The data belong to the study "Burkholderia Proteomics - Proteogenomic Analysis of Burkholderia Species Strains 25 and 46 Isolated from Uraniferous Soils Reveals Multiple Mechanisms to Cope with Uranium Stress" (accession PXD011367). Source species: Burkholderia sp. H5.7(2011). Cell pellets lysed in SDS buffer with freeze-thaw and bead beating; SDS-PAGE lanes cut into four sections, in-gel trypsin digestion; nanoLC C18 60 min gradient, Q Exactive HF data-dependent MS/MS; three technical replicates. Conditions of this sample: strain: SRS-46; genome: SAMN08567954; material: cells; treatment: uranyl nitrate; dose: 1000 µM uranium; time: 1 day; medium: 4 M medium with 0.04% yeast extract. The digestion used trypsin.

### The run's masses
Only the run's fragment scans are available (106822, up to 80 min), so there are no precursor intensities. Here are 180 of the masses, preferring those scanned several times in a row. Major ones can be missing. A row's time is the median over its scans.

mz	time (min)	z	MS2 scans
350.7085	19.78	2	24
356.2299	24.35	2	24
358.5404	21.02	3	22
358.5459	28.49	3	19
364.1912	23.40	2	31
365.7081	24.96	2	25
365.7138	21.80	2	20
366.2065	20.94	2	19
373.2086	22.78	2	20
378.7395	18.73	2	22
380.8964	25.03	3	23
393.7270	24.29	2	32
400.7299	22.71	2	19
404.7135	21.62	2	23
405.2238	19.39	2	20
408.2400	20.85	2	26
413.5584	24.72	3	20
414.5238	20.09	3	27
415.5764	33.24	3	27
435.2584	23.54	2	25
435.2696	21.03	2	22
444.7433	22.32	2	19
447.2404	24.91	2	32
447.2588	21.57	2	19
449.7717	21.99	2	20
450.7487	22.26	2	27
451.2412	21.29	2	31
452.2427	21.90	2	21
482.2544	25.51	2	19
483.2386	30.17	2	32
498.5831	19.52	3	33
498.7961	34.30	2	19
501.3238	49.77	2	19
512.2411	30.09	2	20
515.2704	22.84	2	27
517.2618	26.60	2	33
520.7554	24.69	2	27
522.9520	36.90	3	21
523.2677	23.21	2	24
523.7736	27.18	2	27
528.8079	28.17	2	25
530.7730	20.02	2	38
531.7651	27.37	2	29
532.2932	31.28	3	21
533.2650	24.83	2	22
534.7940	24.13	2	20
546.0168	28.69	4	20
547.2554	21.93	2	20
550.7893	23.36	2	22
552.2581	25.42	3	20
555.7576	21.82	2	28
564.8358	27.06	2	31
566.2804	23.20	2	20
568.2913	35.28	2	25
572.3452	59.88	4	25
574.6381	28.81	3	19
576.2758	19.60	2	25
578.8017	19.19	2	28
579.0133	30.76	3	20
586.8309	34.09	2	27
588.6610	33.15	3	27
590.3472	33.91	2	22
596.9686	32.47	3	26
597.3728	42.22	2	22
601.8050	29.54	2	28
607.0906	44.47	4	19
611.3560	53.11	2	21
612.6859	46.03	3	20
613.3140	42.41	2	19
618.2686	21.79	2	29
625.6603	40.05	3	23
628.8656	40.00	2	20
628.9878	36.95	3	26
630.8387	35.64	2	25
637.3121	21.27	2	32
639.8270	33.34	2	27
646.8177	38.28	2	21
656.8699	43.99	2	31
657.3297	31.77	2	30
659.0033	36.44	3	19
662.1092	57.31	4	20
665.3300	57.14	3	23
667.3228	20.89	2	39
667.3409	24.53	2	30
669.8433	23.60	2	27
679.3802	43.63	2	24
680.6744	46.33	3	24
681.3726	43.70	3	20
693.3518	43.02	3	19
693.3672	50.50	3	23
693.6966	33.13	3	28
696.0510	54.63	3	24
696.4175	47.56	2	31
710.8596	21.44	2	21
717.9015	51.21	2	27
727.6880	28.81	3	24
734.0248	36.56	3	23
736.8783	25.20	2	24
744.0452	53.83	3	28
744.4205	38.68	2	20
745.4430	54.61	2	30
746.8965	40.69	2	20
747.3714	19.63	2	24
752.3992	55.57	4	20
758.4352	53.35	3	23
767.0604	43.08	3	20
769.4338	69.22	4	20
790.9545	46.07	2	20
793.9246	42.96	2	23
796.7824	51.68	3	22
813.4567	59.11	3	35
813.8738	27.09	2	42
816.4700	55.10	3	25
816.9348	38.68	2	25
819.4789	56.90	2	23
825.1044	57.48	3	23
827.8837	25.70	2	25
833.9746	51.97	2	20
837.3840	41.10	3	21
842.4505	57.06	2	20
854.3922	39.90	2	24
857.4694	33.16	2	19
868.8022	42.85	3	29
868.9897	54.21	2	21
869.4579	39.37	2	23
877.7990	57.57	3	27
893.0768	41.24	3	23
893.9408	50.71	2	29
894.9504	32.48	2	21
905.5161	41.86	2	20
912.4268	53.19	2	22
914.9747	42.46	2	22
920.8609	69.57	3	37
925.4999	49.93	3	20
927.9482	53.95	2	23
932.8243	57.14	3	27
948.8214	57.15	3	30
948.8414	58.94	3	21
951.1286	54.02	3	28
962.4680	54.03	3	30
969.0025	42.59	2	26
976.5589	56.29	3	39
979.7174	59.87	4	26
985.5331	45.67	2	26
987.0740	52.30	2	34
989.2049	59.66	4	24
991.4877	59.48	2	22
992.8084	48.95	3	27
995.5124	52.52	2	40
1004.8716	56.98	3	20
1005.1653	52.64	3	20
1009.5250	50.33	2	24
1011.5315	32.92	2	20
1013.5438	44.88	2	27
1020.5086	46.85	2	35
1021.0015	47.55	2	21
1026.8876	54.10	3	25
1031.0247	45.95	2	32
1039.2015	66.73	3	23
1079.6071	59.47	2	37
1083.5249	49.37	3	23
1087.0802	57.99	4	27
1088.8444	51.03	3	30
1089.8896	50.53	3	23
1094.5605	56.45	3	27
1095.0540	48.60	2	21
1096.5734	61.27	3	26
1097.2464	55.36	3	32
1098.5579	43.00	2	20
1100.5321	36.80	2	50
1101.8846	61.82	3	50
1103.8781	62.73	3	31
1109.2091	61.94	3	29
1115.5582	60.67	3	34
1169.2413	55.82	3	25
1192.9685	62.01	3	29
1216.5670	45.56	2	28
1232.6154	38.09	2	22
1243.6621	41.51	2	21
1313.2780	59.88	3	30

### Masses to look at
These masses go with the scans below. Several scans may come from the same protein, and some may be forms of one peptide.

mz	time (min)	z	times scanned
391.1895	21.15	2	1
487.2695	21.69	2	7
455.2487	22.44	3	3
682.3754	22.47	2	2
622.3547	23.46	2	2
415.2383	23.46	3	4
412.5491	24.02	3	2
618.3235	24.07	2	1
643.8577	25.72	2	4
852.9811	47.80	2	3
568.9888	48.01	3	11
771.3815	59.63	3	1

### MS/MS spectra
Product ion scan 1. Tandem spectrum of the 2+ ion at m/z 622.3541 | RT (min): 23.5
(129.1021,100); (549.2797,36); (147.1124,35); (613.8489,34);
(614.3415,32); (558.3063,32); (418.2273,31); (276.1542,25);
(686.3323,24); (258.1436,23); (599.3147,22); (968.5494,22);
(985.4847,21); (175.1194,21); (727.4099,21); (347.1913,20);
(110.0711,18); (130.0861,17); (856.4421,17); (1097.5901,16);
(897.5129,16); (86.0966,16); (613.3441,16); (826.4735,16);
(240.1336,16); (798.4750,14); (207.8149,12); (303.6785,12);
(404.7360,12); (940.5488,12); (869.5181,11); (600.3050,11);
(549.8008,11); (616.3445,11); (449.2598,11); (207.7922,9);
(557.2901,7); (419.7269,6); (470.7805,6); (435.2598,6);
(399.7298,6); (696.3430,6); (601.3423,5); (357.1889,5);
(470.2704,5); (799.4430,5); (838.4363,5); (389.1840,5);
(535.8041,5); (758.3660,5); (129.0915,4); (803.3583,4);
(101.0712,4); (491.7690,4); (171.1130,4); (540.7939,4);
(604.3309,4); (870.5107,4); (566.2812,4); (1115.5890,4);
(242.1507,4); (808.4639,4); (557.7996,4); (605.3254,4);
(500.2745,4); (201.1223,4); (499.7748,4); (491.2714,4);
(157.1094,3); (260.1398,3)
Likeliest peptide: RAELEKVAAEK
Posterior probability: 99%
Protein: Large ribosomal subunit protein bL9 (rplI, A0A107EAY8, Burkholderia ubonensis)
Labelled peaks:
imm(L/I) 86.0966
y1-H2O 129.1021
y1-NH3 130.0861
y1 147.1124
internal-VA 171.1130
internal-VAA 242.1507
y2-H2O 258.1436
y2 276.1542
y3 347.1913
b3 357.1889
b7-H2O²⁺ 404.7360
y4 418.2273
y8-H2O²⁺ 435.2598
b8²⁺ 449.2598
b4 470.2704
y9-H2O²⁺ 499.7748
y5-NH3 500.2745
b5 599.3147
precursor-H2O²⁺ 613.3441
b6 727.4099
a7 798.4750
b7-H2O 808.4639
b7 826.4735
a8 869.5181
b8 897.5129
a9 940.5488
b9 968.5494
b10 1097.5901

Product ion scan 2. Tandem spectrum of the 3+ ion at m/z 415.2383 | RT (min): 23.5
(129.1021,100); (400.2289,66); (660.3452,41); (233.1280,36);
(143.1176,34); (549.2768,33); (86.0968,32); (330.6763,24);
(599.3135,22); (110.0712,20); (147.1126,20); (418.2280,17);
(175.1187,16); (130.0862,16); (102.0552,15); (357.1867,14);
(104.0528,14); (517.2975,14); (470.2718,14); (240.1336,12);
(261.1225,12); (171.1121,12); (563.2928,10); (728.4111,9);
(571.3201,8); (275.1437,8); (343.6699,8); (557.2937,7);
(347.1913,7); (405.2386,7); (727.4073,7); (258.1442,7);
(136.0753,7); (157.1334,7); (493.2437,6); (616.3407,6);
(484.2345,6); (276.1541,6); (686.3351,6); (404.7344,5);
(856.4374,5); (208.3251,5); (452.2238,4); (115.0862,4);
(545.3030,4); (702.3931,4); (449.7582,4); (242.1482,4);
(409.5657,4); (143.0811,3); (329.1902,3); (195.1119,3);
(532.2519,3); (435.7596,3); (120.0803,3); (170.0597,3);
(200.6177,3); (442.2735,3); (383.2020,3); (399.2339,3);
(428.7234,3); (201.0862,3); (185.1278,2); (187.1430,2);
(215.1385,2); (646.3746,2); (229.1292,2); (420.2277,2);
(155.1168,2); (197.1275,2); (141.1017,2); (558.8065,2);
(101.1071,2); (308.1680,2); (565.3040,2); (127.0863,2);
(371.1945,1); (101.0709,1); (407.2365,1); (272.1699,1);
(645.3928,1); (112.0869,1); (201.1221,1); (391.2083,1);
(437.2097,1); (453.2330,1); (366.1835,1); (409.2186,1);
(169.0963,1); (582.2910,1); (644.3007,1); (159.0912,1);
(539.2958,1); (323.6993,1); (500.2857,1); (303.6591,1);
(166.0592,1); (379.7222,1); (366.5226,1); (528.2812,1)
The same neutral mass as scan 1, at another charge and at about the same time. The peaks in common include scan 1's b3, b4, b5, b6, y1, y2, y3 and y4.
Likeliest peptide: RAELEKVAAEK
Posterior probability: 99%
Protein: Large ribosomal subunit protein bL9 (rplI, A0A107EAY8, Burkholderia ubonensis)
Labelled peaks:
imm(L/I) 86.0968
imm(K) 101.1071
imm(E) 102.0552
imm(R-NH3) 112.0869
y1-H2O 129.1021
y1-NH3 130.0862
y1 147.1126
internal-VAA 242.1482
y2-H2O 258.1442
y2 276.1541
a3 329.1902
y3 347.1913
b3 357.1867
internal-VAAE 371.1945
b7-H2O²⁺ 404.7344
precursor-NH3³⁺ 409.5657
y4 418.2280
a4 442.2735
b4 470.2718
y5 517.2975
a5 571.3201
b5-NH3 582.2910
b5 599.3135
y6 645.3928
b6 727.4073

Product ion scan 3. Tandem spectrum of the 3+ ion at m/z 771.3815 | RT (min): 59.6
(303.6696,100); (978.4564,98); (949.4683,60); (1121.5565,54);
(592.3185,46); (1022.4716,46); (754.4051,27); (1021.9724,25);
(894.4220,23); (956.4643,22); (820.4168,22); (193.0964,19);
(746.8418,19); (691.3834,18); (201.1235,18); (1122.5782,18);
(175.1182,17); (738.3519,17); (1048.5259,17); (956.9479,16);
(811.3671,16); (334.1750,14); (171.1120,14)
Likeliest peptide: none found

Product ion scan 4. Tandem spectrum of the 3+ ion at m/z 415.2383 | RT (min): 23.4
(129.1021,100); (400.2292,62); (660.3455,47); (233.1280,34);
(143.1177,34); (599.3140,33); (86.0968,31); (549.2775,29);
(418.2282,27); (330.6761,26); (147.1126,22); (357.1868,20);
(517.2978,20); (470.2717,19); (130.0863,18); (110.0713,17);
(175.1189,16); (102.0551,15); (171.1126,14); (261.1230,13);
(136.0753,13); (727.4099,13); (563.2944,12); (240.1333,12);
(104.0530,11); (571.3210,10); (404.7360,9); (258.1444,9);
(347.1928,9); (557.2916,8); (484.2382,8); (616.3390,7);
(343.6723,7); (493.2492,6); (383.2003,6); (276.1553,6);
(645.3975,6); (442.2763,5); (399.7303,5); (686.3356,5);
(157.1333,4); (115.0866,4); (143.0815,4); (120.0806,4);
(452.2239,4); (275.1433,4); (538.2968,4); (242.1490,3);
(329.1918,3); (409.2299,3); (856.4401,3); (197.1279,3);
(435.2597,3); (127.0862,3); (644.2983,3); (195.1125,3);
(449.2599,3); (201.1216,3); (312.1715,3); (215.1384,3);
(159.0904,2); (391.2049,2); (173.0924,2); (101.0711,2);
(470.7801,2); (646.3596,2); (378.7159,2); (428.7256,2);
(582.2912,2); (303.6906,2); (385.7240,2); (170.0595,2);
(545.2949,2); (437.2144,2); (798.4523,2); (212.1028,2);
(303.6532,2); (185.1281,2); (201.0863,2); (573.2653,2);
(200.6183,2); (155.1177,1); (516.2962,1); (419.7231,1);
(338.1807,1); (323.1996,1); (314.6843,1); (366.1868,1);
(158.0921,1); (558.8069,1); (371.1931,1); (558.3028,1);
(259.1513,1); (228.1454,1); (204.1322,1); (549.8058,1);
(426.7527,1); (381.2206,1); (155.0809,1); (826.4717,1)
Same precursor as scan 2 and at about the same time. The peaks in common include scan 2's b5, b6, y1, y2, y3, y4, y5 and y6.
Likeliest peptide: RAELEKVAAEK
Posterior probability: 99%
Protein: Large ribosomal subunit protein bL9 (rplI, A0A107EAY8, Burkholderia ubonensis)
Labelled peaks:
imm(L/I) 86.0968
imm(E) 102.0551
y1-H2O 129.1021
y1-NH3 130.0863
y1 147.1126
b2 228.1454
internal-VAA 242.1490
y2-H2O 258.1444
y5²⁺ 259.1513
y2 276.1553
y6-NH3²⁺ 314.6843
y6²⁺ 323.1996
a3 329.1918
y3 347.1928
b3 357.1868
internal-VAAE 371.1931
y7-H2O²⁺ 378.7159
b7-H2O²⁺ 404.7360
precursor-H2O³⁺ 409.2299
y4 418.2282
y8-H2O²⁺ 435.2597
a4 442.2763
b8²⁺ 449.2599
b4 470.2717
y5 517.2978
a5 571.3210
b5-NH3 582.2912
b5 599.3140
y6 645.3975
b6 727.4099
b7 826.4717

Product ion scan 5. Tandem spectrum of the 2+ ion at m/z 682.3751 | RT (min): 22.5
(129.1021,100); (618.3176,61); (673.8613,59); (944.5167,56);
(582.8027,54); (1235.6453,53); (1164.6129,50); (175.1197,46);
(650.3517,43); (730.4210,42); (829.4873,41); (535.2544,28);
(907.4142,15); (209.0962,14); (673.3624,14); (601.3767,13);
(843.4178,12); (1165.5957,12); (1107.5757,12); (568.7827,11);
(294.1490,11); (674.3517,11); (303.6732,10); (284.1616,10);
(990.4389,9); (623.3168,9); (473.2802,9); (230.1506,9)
Likeliest peptide: KAGYDVEKAQVR
Posterior probability: 99%
Protein: Large ribosomal subunit protein bL9 (rplI, A0A107EAY8, Burkholderia ubonensis)
Labelled peaks:
y1 175.1197
y4 473.2802
b5 535.2544
y10²⁺ 582.8027
y5 601.3767
y11²⁺ 618.3176
precursor-H2O²⁺ 673.3624
precursor-NH3²⁺ 673.8613
y6 730.4210
y7 829.4873
y8 944.5167
y9 1107.5757
y10 1164.6129
y11 1235.6453

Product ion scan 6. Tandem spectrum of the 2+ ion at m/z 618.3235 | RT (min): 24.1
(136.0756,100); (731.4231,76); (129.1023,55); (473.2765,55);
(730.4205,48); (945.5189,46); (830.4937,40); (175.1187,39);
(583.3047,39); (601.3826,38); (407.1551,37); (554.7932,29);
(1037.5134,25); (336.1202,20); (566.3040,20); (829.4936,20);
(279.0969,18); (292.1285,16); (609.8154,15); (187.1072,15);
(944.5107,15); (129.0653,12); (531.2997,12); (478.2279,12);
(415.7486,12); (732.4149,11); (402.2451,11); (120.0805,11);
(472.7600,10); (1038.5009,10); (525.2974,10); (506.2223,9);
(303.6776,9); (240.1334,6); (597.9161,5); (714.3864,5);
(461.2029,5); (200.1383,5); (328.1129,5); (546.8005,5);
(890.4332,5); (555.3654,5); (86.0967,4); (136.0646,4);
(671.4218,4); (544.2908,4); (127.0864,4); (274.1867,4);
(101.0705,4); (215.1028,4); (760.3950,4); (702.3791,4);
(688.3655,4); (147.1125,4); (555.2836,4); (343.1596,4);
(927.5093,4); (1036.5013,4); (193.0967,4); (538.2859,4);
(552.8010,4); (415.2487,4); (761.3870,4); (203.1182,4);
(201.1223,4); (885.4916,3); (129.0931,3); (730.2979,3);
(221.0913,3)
Relative to scan 5, this peptide measures about 128.10 Da lighter. Recurring here: scan 5's y1, y4, y5, y6, y7 and y8. Shifted by that mass: scan 5's b5 to 407.1551 (b4 here).
Likeliest peptide: AGYDVEKAQVR
Posterior probability: 99%
Protein: Large ribosomal subunit protein bL9 (rplI, A0A107EAY8, Burkholderia ubonensis)
Labelled peaks:
a2 101.0705
b2 129.0653
imm(Y) 136.0756
y1 175.1187
internal-DV-CO 187.1072
internal-GY-CO 193.0967
internal-KA 200.1383
internal-DV 215.1028
internal-GY 221.0913
y2 274.1867
internal-YD 279.0969
b3 292.1285
internal-GYD 336.1202
y3 402.2451
b4 407.1551
y7²⁺ 415.2487
y8²⁺ 472.7600
y4 473.2765
a5 478.2279
b5 506.2223
y5 601.3826
precursor-NH3²⁺ 609.8154
y6 730.4205
y7 829.4936
y8 944.5107

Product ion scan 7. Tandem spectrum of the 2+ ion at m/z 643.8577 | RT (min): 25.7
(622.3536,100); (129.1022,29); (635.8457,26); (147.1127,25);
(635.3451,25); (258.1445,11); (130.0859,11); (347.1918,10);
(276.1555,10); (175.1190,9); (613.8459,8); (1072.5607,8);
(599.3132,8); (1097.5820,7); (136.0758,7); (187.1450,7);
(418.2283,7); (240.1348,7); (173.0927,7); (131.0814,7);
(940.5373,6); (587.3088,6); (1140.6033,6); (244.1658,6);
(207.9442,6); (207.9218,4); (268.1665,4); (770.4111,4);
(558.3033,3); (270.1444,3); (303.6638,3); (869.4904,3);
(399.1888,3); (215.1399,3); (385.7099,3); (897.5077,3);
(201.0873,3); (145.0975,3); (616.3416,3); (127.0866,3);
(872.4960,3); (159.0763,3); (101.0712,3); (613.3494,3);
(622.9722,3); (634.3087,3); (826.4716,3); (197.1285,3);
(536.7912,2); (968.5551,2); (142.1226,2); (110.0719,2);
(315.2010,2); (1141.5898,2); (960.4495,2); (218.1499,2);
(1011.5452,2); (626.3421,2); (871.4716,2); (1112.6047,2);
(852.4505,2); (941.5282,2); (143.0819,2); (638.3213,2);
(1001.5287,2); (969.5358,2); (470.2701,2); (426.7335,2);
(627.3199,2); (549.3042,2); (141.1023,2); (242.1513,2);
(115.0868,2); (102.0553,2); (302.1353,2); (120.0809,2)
Relative to scan 1, this peptide measures about 43.01 Da heavier. Shared peaks include scan 1's b4, b5, y1, y2, y3 and y4. Moved by the same mass: scan 1's b6 to 770.4111, b7 to 869.4904, b9 to 1011.5452, b10 to 1140.6033.
Likeliest peptide: RAELEK[Carbamyl]VAAEK
Posterior probability: 90%
Protein: Large ribosomal subunit protein bL9 (rplI, A0A107EAY8, Burkholderia ubonensis)
Labelled peaks:
imm(E) 102.0553
y1-H2O 129.1022
y1-NH3 130.0859
y1 147.1127
internal-VAA 242.1513
y2-H2O 258.1445
y2 276.1555
y3 347.1918
b6²⁺ 385.7099
y4 418.2283
b7-NH3²⁺ 426.7335
b4 470.2701
b5 599.3132
precursor-NH3²⁺ 635.3451
precursor-NH3²⁺ isotope 635.8457
b6 770.4111
b7-NH3 852.4505
b7 869.4904
b9 1011.5452
y10-H2O 1112.6047
b10 1140.6033

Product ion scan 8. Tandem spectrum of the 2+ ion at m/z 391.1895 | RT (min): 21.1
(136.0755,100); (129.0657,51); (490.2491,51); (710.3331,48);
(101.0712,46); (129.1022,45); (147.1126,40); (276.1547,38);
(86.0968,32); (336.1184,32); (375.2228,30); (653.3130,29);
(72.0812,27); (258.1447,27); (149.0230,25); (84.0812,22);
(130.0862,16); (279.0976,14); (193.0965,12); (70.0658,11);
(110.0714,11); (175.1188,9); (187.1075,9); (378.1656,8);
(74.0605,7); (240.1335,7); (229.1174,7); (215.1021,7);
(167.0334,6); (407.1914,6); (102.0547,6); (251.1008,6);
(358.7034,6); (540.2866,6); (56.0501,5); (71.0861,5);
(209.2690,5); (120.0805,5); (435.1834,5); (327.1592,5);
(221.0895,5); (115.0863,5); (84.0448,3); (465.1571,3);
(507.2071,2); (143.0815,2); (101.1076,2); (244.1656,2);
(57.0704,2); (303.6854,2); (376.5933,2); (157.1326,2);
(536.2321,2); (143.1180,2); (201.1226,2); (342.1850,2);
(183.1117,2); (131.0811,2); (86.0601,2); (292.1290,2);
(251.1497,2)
Compared with scan 6, this peptide measures about 454.27 Da lighter. Shared peaks include scan 6's b2 and b3. Shifted by that mass: that scan's y5 to 147.1126 (y1 here), y6 to 276.1547 (y2 here), y7 to 375.2228 (y3 here), y8 to 490.2491 (y4 here).
Likeliest peptide: AGYDVEK
Posterior probability: 98%
Protein: Large ribosomal subunit protein bL9 (rplI, A0A107EAY8, Burkholderia ubonensis)
Labelled peaks:
imm(V) 72.0812
imm(E-H2O) 84.0448
imm(K-NH3) 84.0812
a2 101.0712
imm(K) 101.1076
imm(E) 102.0547
b2 129.0657
y1-H2O 129.1022
y1-NH3 130.0862
imm(Y) 136.0755
y1 147.1126
internal-DV-CO 187.1075
internal-GY-CO 193.0965
internal-VE-CO 201.1226
internal-DV 215.1021
internal-GY 221.0895
internal-VE 229.1174
internal-YD-CO 251.1008
y2-H2O 258.1447
y2 276.1547
internal-YD 279.0976
b3 292.1290
y5²⁺ 327.1592
internal-GYD 336.1184
y3 375.2228
internal-YDV 378.1656
internal-GYDV 435.1834
y4 490.2491
internal-YDVE 507.2071
y5 653.3130
y6 710.3331

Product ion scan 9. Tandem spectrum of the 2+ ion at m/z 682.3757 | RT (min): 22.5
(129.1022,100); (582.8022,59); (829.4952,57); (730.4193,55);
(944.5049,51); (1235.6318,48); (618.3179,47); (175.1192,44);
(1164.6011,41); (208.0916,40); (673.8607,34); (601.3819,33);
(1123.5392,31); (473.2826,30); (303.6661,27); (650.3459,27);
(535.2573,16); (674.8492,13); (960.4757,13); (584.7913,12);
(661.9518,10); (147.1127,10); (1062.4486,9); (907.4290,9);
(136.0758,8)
The same precursor as scan 5 and at about the same time. The peaks in common include that scan's y5, y6, y7, y8, y10, y10²⁺, y11 and y11²⁺.
Likeliest peptide: KAGYDVEKAQVR
Posterior probability: 99%
Protein: Large ribosomal subunit protein bL9 (rplI, A0A107EAY8, Burkholderia ubonensis)
Labelled peaks:
imm(Y) 136.0758
y1 175.1192
y4 473.2826
b5 535.2573
y10²⁺ 582.8022
y5 601.3819
y11²⁺ 618.3179
precursor-NH3²⁺ 673.8607
y6 730.4193
y7 829.4952
y8 944.5049
y10 1164.6011
y11 1235.6318

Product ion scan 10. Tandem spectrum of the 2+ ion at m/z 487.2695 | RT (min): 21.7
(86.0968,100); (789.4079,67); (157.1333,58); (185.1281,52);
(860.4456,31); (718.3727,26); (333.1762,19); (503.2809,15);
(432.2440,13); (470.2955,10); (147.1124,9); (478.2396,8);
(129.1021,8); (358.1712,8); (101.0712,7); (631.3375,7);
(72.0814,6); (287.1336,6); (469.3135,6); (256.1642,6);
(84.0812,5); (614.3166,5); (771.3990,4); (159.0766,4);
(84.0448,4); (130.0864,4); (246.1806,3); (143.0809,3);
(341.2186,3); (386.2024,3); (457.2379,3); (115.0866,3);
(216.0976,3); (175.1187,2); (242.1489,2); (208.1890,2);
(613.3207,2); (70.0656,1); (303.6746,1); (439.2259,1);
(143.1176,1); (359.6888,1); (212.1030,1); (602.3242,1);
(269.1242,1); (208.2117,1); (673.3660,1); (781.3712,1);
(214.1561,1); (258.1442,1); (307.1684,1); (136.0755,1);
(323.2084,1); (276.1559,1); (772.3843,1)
Likeliest peptide: LAASQAVGEK
Posterior probability: 99%
Protein: Large ribosomal subunit protein bL9 (rplI, A0A107EAY8, Burkholderia ubonensis)
Labelled peaks:
imm(V) 72.0814
imm(E-H2O) 84.0448
imm(K-NH3) 84.0812
imm(L/I) 86.0968
imm(Q) 101.0712
internal-AA-CO 115.0866
y1-H2O 129.1021
y1-NH3 130.0864
internal-AA 143.0809
y1 147.1124
a2 157.1333
internal-AS 159.0766
b2 185.1281
internal-SQ 216.0976
b3 256.1642
y2-H2O 258.1442
internal-ASQ-H2O 269.1242
y2 276.1559
internal-ASQ 287.1336
y6-H2O²⁺ 307.1684
y3 333.1762
internal-AASQ 358.1712
y7²⁺ 359.6888
y8-H2O²⁺ 386.2024
y4 432.2440
y5 503.2809
y6-NH3 614.3166
y6 631.3375
y7 718.3727
y8-H2O 771.3990
y8-NH3 772.3843
y8 789.4079
y9 860.4456

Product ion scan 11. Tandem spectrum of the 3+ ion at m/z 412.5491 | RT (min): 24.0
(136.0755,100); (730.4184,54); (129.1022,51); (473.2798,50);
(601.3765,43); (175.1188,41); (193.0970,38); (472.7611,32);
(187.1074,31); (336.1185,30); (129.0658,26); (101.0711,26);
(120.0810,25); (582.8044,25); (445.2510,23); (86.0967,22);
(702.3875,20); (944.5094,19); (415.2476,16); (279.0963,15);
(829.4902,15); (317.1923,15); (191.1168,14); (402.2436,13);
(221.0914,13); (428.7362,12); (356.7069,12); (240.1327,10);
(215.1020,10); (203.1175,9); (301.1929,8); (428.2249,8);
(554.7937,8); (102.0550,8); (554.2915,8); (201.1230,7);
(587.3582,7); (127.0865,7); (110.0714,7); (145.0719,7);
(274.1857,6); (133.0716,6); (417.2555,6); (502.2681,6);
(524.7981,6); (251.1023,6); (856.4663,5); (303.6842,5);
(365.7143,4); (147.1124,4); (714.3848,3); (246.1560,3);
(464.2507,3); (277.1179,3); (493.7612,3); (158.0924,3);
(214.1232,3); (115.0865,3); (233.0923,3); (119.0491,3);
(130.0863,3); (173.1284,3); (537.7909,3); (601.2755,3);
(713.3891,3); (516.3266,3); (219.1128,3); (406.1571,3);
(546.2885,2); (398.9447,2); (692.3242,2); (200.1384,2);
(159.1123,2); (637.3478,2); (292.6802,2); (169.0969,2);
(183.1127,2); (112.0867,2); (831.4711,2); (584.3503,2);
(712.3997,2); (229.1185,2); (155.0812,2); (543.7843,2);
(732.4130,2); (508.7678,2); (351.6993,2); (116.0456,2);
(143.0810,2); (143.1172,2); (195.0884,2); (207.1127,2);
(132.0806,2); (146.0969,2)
Same neutral mass as scan 6, at another charge and at about the same time. Recurring here: scan 6's y3, y4, y5, y6, y7, y7²⁺, y8 and y8²⁺.
Likeliest peptide: AGYDVEKAQVR
Posterior probability: 99%
Protein: Large ribosomal subunit protein bL9 (rplI, A0A107EAY8, Burkholderia ubonensis)
Labelled peaks:
a2 101.0711
imm(E) 102.0550
imm(R-NH3) 112.0867
b2 129.0658
imm(Y) 136.0755
y1-NH3 158.0924
y1 175.1188
internal-DV-CO 187.1074
internal-GY-CO 193.0970
internal-KA 200.1384
internal-VE-CO 201.1230
internal-DV 215.1020
internal-GY 221.0914
internal-VE 229.1185
internal-YD-CO 251.1023
y2 274.1857
internal-YD 279.0963
y5-NH3²⁺ 292.6802
y5²⁺ 301.1929
internal-GYD 336.1185
y6-H2O²⁺ 356.7069
y6²⁺ 365.7143
y3 402.2436
y7²⁺ 415.2476
y8-NH3²⁺ 464.2507
y8²⁺ 472.7611
y4 473.2798
y9²⁺ 554.2915
y9²⁺ isotope 554.7937
y10²⁺ 582.8044
y5-NH3 584.3503
y5 601.3765
y6-H2O 712.3997
y6-NH3 713.3891
y6 730.4184
y7 829.4902
y8 944.5094

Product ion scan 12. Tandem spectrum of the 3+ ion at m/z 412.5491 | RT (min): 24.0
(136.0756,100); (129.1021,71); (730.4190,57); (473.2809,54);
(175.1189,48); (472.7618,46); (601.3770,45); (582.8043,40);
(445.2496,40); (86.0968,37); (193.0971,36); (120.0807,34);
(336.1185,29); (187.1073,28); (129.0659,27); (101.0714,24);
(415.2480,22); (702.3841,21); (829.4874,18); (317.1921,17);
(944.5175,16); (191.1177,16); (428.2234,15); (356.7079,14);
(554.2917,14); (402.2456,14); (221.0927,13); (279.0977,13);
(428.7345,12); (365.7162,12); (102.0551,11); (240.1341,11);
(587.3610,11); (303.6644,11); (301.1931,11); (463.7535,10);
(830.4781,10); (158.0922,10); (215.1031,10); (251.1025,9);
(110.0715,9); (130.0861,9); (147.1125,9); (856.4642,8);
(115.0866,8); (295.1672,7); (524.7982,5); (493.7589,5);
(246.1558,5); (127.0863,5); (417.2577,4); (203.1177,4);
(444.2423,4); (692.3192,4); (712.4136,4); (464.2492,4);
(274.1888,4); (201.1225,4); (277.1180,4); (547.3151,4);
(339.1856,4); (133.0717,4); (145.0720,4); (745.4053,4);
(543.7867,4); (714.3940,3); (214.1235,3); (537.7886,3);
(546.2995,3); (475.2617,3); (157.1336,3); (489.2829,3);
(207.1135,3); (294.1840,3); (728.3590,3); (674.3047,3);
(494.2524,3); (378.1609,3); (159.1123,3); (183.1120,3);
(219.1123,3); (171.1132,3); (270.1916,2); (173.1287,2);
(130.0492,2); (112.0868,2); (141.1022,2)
Same precursor as scan 11 and at about the same time. Shared peaks include scan 11's y6, y6²⁺, y7, y7²⁺, y8, y8²⁺, y9²⁺ and y10²⁺.
Likeliest peptide: AGYDVEKAQVR
Posterior probability: 99%
Protein: Large ribosomal subunit protein bL9 (rplI, A0A107EAY8, Burkholderia ubonensis)
Labelled peaks:
a2 101.0714
imm(E) 102.0551
imm(R-NH3) 112.0868
b2 129.0659
imm(Y) 136.0756
y1-NH3 158.0922
y1 175.1189
internal-DV-CO 187.1073
internal-GY-CO 193.0971
internal-DV 215.1031
internal-GY 221.0927
internal-YD-CO 251.1025
y2 274.1888
internal-YD 279.0977
y5²⁺ 301.1931
internal-GYD 336.1185
y6-H2O²⁺ 356.7079
y6²⁺ 365.7162
y3 402.2456
y7²⁺ 415.2480
y8-H2O²⁺ 463.7535
y8-NH3²⁺ 464.2492
y8²⁺ 472.7618
y4 473.2809
y9²⁺ 554.2917
y10²⁺ 582.8043
y5 601.3770
y6-H2O 712.4136
y6 730.4190
y7 829.4874
y8 944.5175

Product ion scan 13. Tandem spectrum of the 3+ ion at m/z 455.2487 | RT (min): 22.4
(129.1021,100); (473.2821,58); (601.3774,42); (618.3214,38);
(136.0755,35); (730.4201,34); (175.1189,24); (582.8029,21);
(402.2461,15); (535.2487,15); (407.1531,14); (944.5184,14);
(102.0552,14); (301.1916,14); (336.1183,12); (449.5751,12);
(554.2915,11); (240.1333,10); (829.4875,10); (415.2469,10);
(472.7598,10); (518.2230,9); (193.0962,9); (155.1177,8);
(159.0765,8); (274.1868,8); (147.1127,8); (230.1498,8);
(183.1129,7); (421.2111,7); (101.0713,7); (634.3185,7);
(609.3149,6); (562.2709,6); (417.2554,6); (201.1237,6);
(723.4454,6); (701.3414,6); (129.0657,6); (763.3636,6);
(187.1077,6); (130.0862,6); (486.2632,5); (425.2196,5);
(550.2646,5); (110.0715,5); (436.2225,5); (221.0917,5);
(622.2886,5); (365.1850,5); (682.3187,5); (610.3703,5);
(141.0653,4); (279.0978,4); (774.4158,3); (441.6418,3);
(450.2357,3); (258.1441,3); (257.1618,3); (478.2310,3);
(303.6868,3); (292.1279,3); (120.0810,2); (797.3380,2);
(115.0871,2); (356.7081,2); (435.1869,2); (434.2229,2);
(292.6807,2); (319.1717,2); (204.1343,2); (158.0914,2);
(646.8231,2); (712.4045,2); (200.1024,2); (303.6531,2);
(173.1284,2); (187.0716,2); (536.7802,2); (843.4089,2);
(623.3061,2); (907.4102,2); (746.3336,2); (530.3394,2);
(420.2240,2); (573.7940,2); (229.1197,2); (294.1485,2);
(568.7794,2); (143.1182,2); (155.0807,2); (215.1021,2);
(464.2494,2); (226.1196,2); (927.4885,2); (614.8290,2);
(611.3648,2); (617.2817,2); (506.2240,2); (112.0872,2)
The same neutral mass as scan 5, in a different charge state and at about the same time. Recurring here: scan 5's y1, y4, y5, y6, y7, y8, y10²⁺ and y11²⁺.
Likeliest peptide: KAGYDVEKAQVR
Posterior probability: 99%
Protein: Large ribosomal subunit protein bL9 (rplI, A0A107EAY8, Burkholderia ubonensis)
Labelled peaks:
imm(Q) 101.0713
imm(E) 102.0552
imm(R-NH3) 112.0872
b3-H2O²⁺ 120.0810
internal-AG 129.0657
imm(Y) 136.0755
y1-NH3 158.0914
y1 175.1189
b2-NH3 183.1129
internal-DV-CO 187.1077
internal-GY-CO 193.0962
internal-AQ 200.1024
internal-VE-CO 201.1237
internal-DV 215.1021
internal-GY 221.0917
internal-VE 229.1197
internal-EK-CO 230.1498
b3-NH3 240.1333
b3 257.1618
internal-EK 258.1441
y2 274.1868
internal-YD 279.0978
internal-AGY 292.1279
y5-NH3²⁺ 292.6807
y5²⁺ 301.1916
internal-GYD 336.1183
y6-H2O²⁺ 356.7081
y3 402.2461
internal-AGYD 407.1531
y7²⁺ 415.2469
b4 420.2240
internal-GYDV 435.1869
precursor-NH3³⁺ 449.5751
y8-NH3²⁺ 464.2494
y8²⁺ 472.7598
y4 473.2821
b5-NH3 518.2230
b5 535.2487
y9²⁺ 554.2915
y10-H2O²⁺ 573.7940
y10²⁺ 582.8029
y5 601.3774
y11-H2O²⁺ 609.3149
y11²⁺ 618.3214
b6 634.3185
y6-H2O 712.4045
y6 730.4201
b7-NH3 746.3336
b7 763.3636
y7 829.4875
y8-NH3 927.4885
y8 944.5184

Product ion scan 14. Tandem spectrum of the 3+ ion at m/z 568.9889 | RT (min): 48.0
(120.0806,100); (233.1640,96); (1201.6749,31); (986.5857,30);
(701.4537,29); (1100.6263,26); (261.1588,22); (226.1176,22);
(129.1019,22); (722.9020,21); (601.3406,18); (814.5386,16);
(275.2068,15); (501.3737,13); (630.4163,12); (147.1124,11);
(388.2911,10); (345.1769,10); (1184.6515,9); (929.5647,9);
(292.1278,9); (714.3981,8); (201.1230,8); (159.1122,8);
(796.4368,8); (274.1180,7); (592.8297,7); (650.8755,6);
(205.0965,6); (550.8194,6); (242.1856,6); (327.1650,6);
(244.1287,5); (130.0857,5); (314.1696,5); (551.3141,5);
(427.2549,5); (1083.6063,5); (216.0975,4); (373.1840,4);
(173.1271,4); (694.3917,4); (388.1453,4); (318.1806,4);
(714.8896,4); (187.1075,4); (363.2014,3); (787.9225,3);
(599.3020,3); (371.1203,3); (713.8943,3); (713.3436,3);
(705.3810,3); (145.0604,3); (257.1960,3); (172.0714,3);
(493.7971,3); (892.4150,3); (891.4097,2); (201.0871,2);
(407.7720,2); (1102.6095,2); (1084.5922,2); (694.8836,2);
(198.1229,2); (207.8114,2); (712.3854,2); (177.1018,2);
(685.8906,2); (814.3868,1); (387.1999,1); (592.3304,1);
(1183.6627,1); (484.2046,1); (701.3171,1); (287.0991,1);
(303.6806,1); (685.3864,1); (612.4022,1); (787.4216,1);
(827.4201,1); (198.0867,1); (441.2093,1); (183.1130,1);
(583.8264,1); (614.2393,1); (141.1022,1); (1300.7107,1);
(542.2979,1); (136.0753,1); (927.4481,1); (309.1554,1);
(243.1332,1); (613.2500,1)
Likeliest peptide: no peptide assigned

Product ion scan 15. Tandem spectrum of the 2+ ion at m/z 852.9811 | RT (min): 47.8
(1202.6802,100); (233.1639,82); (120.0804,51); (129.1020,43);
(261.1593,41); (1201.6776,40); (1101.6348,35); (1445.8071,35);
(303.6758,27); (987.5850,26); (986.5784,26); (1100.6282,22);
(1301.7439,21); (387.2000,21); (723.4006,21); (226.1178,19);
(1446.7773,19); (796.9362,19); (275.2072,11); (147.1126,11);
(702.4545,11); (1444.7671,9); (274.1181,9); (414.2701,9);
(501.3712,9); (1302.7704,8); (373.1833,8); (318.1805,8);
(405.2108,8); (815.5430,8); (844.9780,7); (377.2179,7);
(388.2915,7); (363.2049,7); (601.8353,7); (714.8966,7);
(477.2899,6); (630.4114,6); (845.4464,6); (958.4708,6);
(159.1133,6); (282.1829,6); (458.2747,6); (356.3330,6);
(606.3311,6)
Likeliest peptide: no reliable match

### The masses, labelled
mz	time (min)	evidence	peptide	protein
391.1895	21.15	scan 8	AGYDVEK	rplI
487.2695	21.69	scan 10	LAASQAVGEK	rplI
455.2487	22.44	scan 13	KAGYDVEKAQVR	rplI
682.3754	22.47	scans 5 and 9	KAGYDVEKAQVR	rplI
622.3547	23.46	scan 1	RAELEKVAAEK	rplI
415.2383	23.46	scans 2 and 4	RAELEKVAAEK	rplI
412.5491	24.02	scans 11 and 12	AGYDVEKAQVR	rplI
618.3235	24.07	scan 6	AGYDVEKAQVR	rplI
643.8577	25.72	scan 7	RAELEK[Carbamyl]VAAEK	rplI
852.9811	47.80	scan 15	not assigned	-
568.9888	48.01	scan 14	not assigned	-
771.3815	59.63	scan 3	not assigned	-

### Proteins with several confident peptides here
- Scans 1, 2, 4, 5, 6, 7, 8, 9, 10, 11, 12 and 13: 5 peptides of Large ribosomal subunit protein bL9 (rplI, A0A107EAY8, Burkholderia ubonensis). These scans cover residues 51-71 and 104-115 of its 150 residues.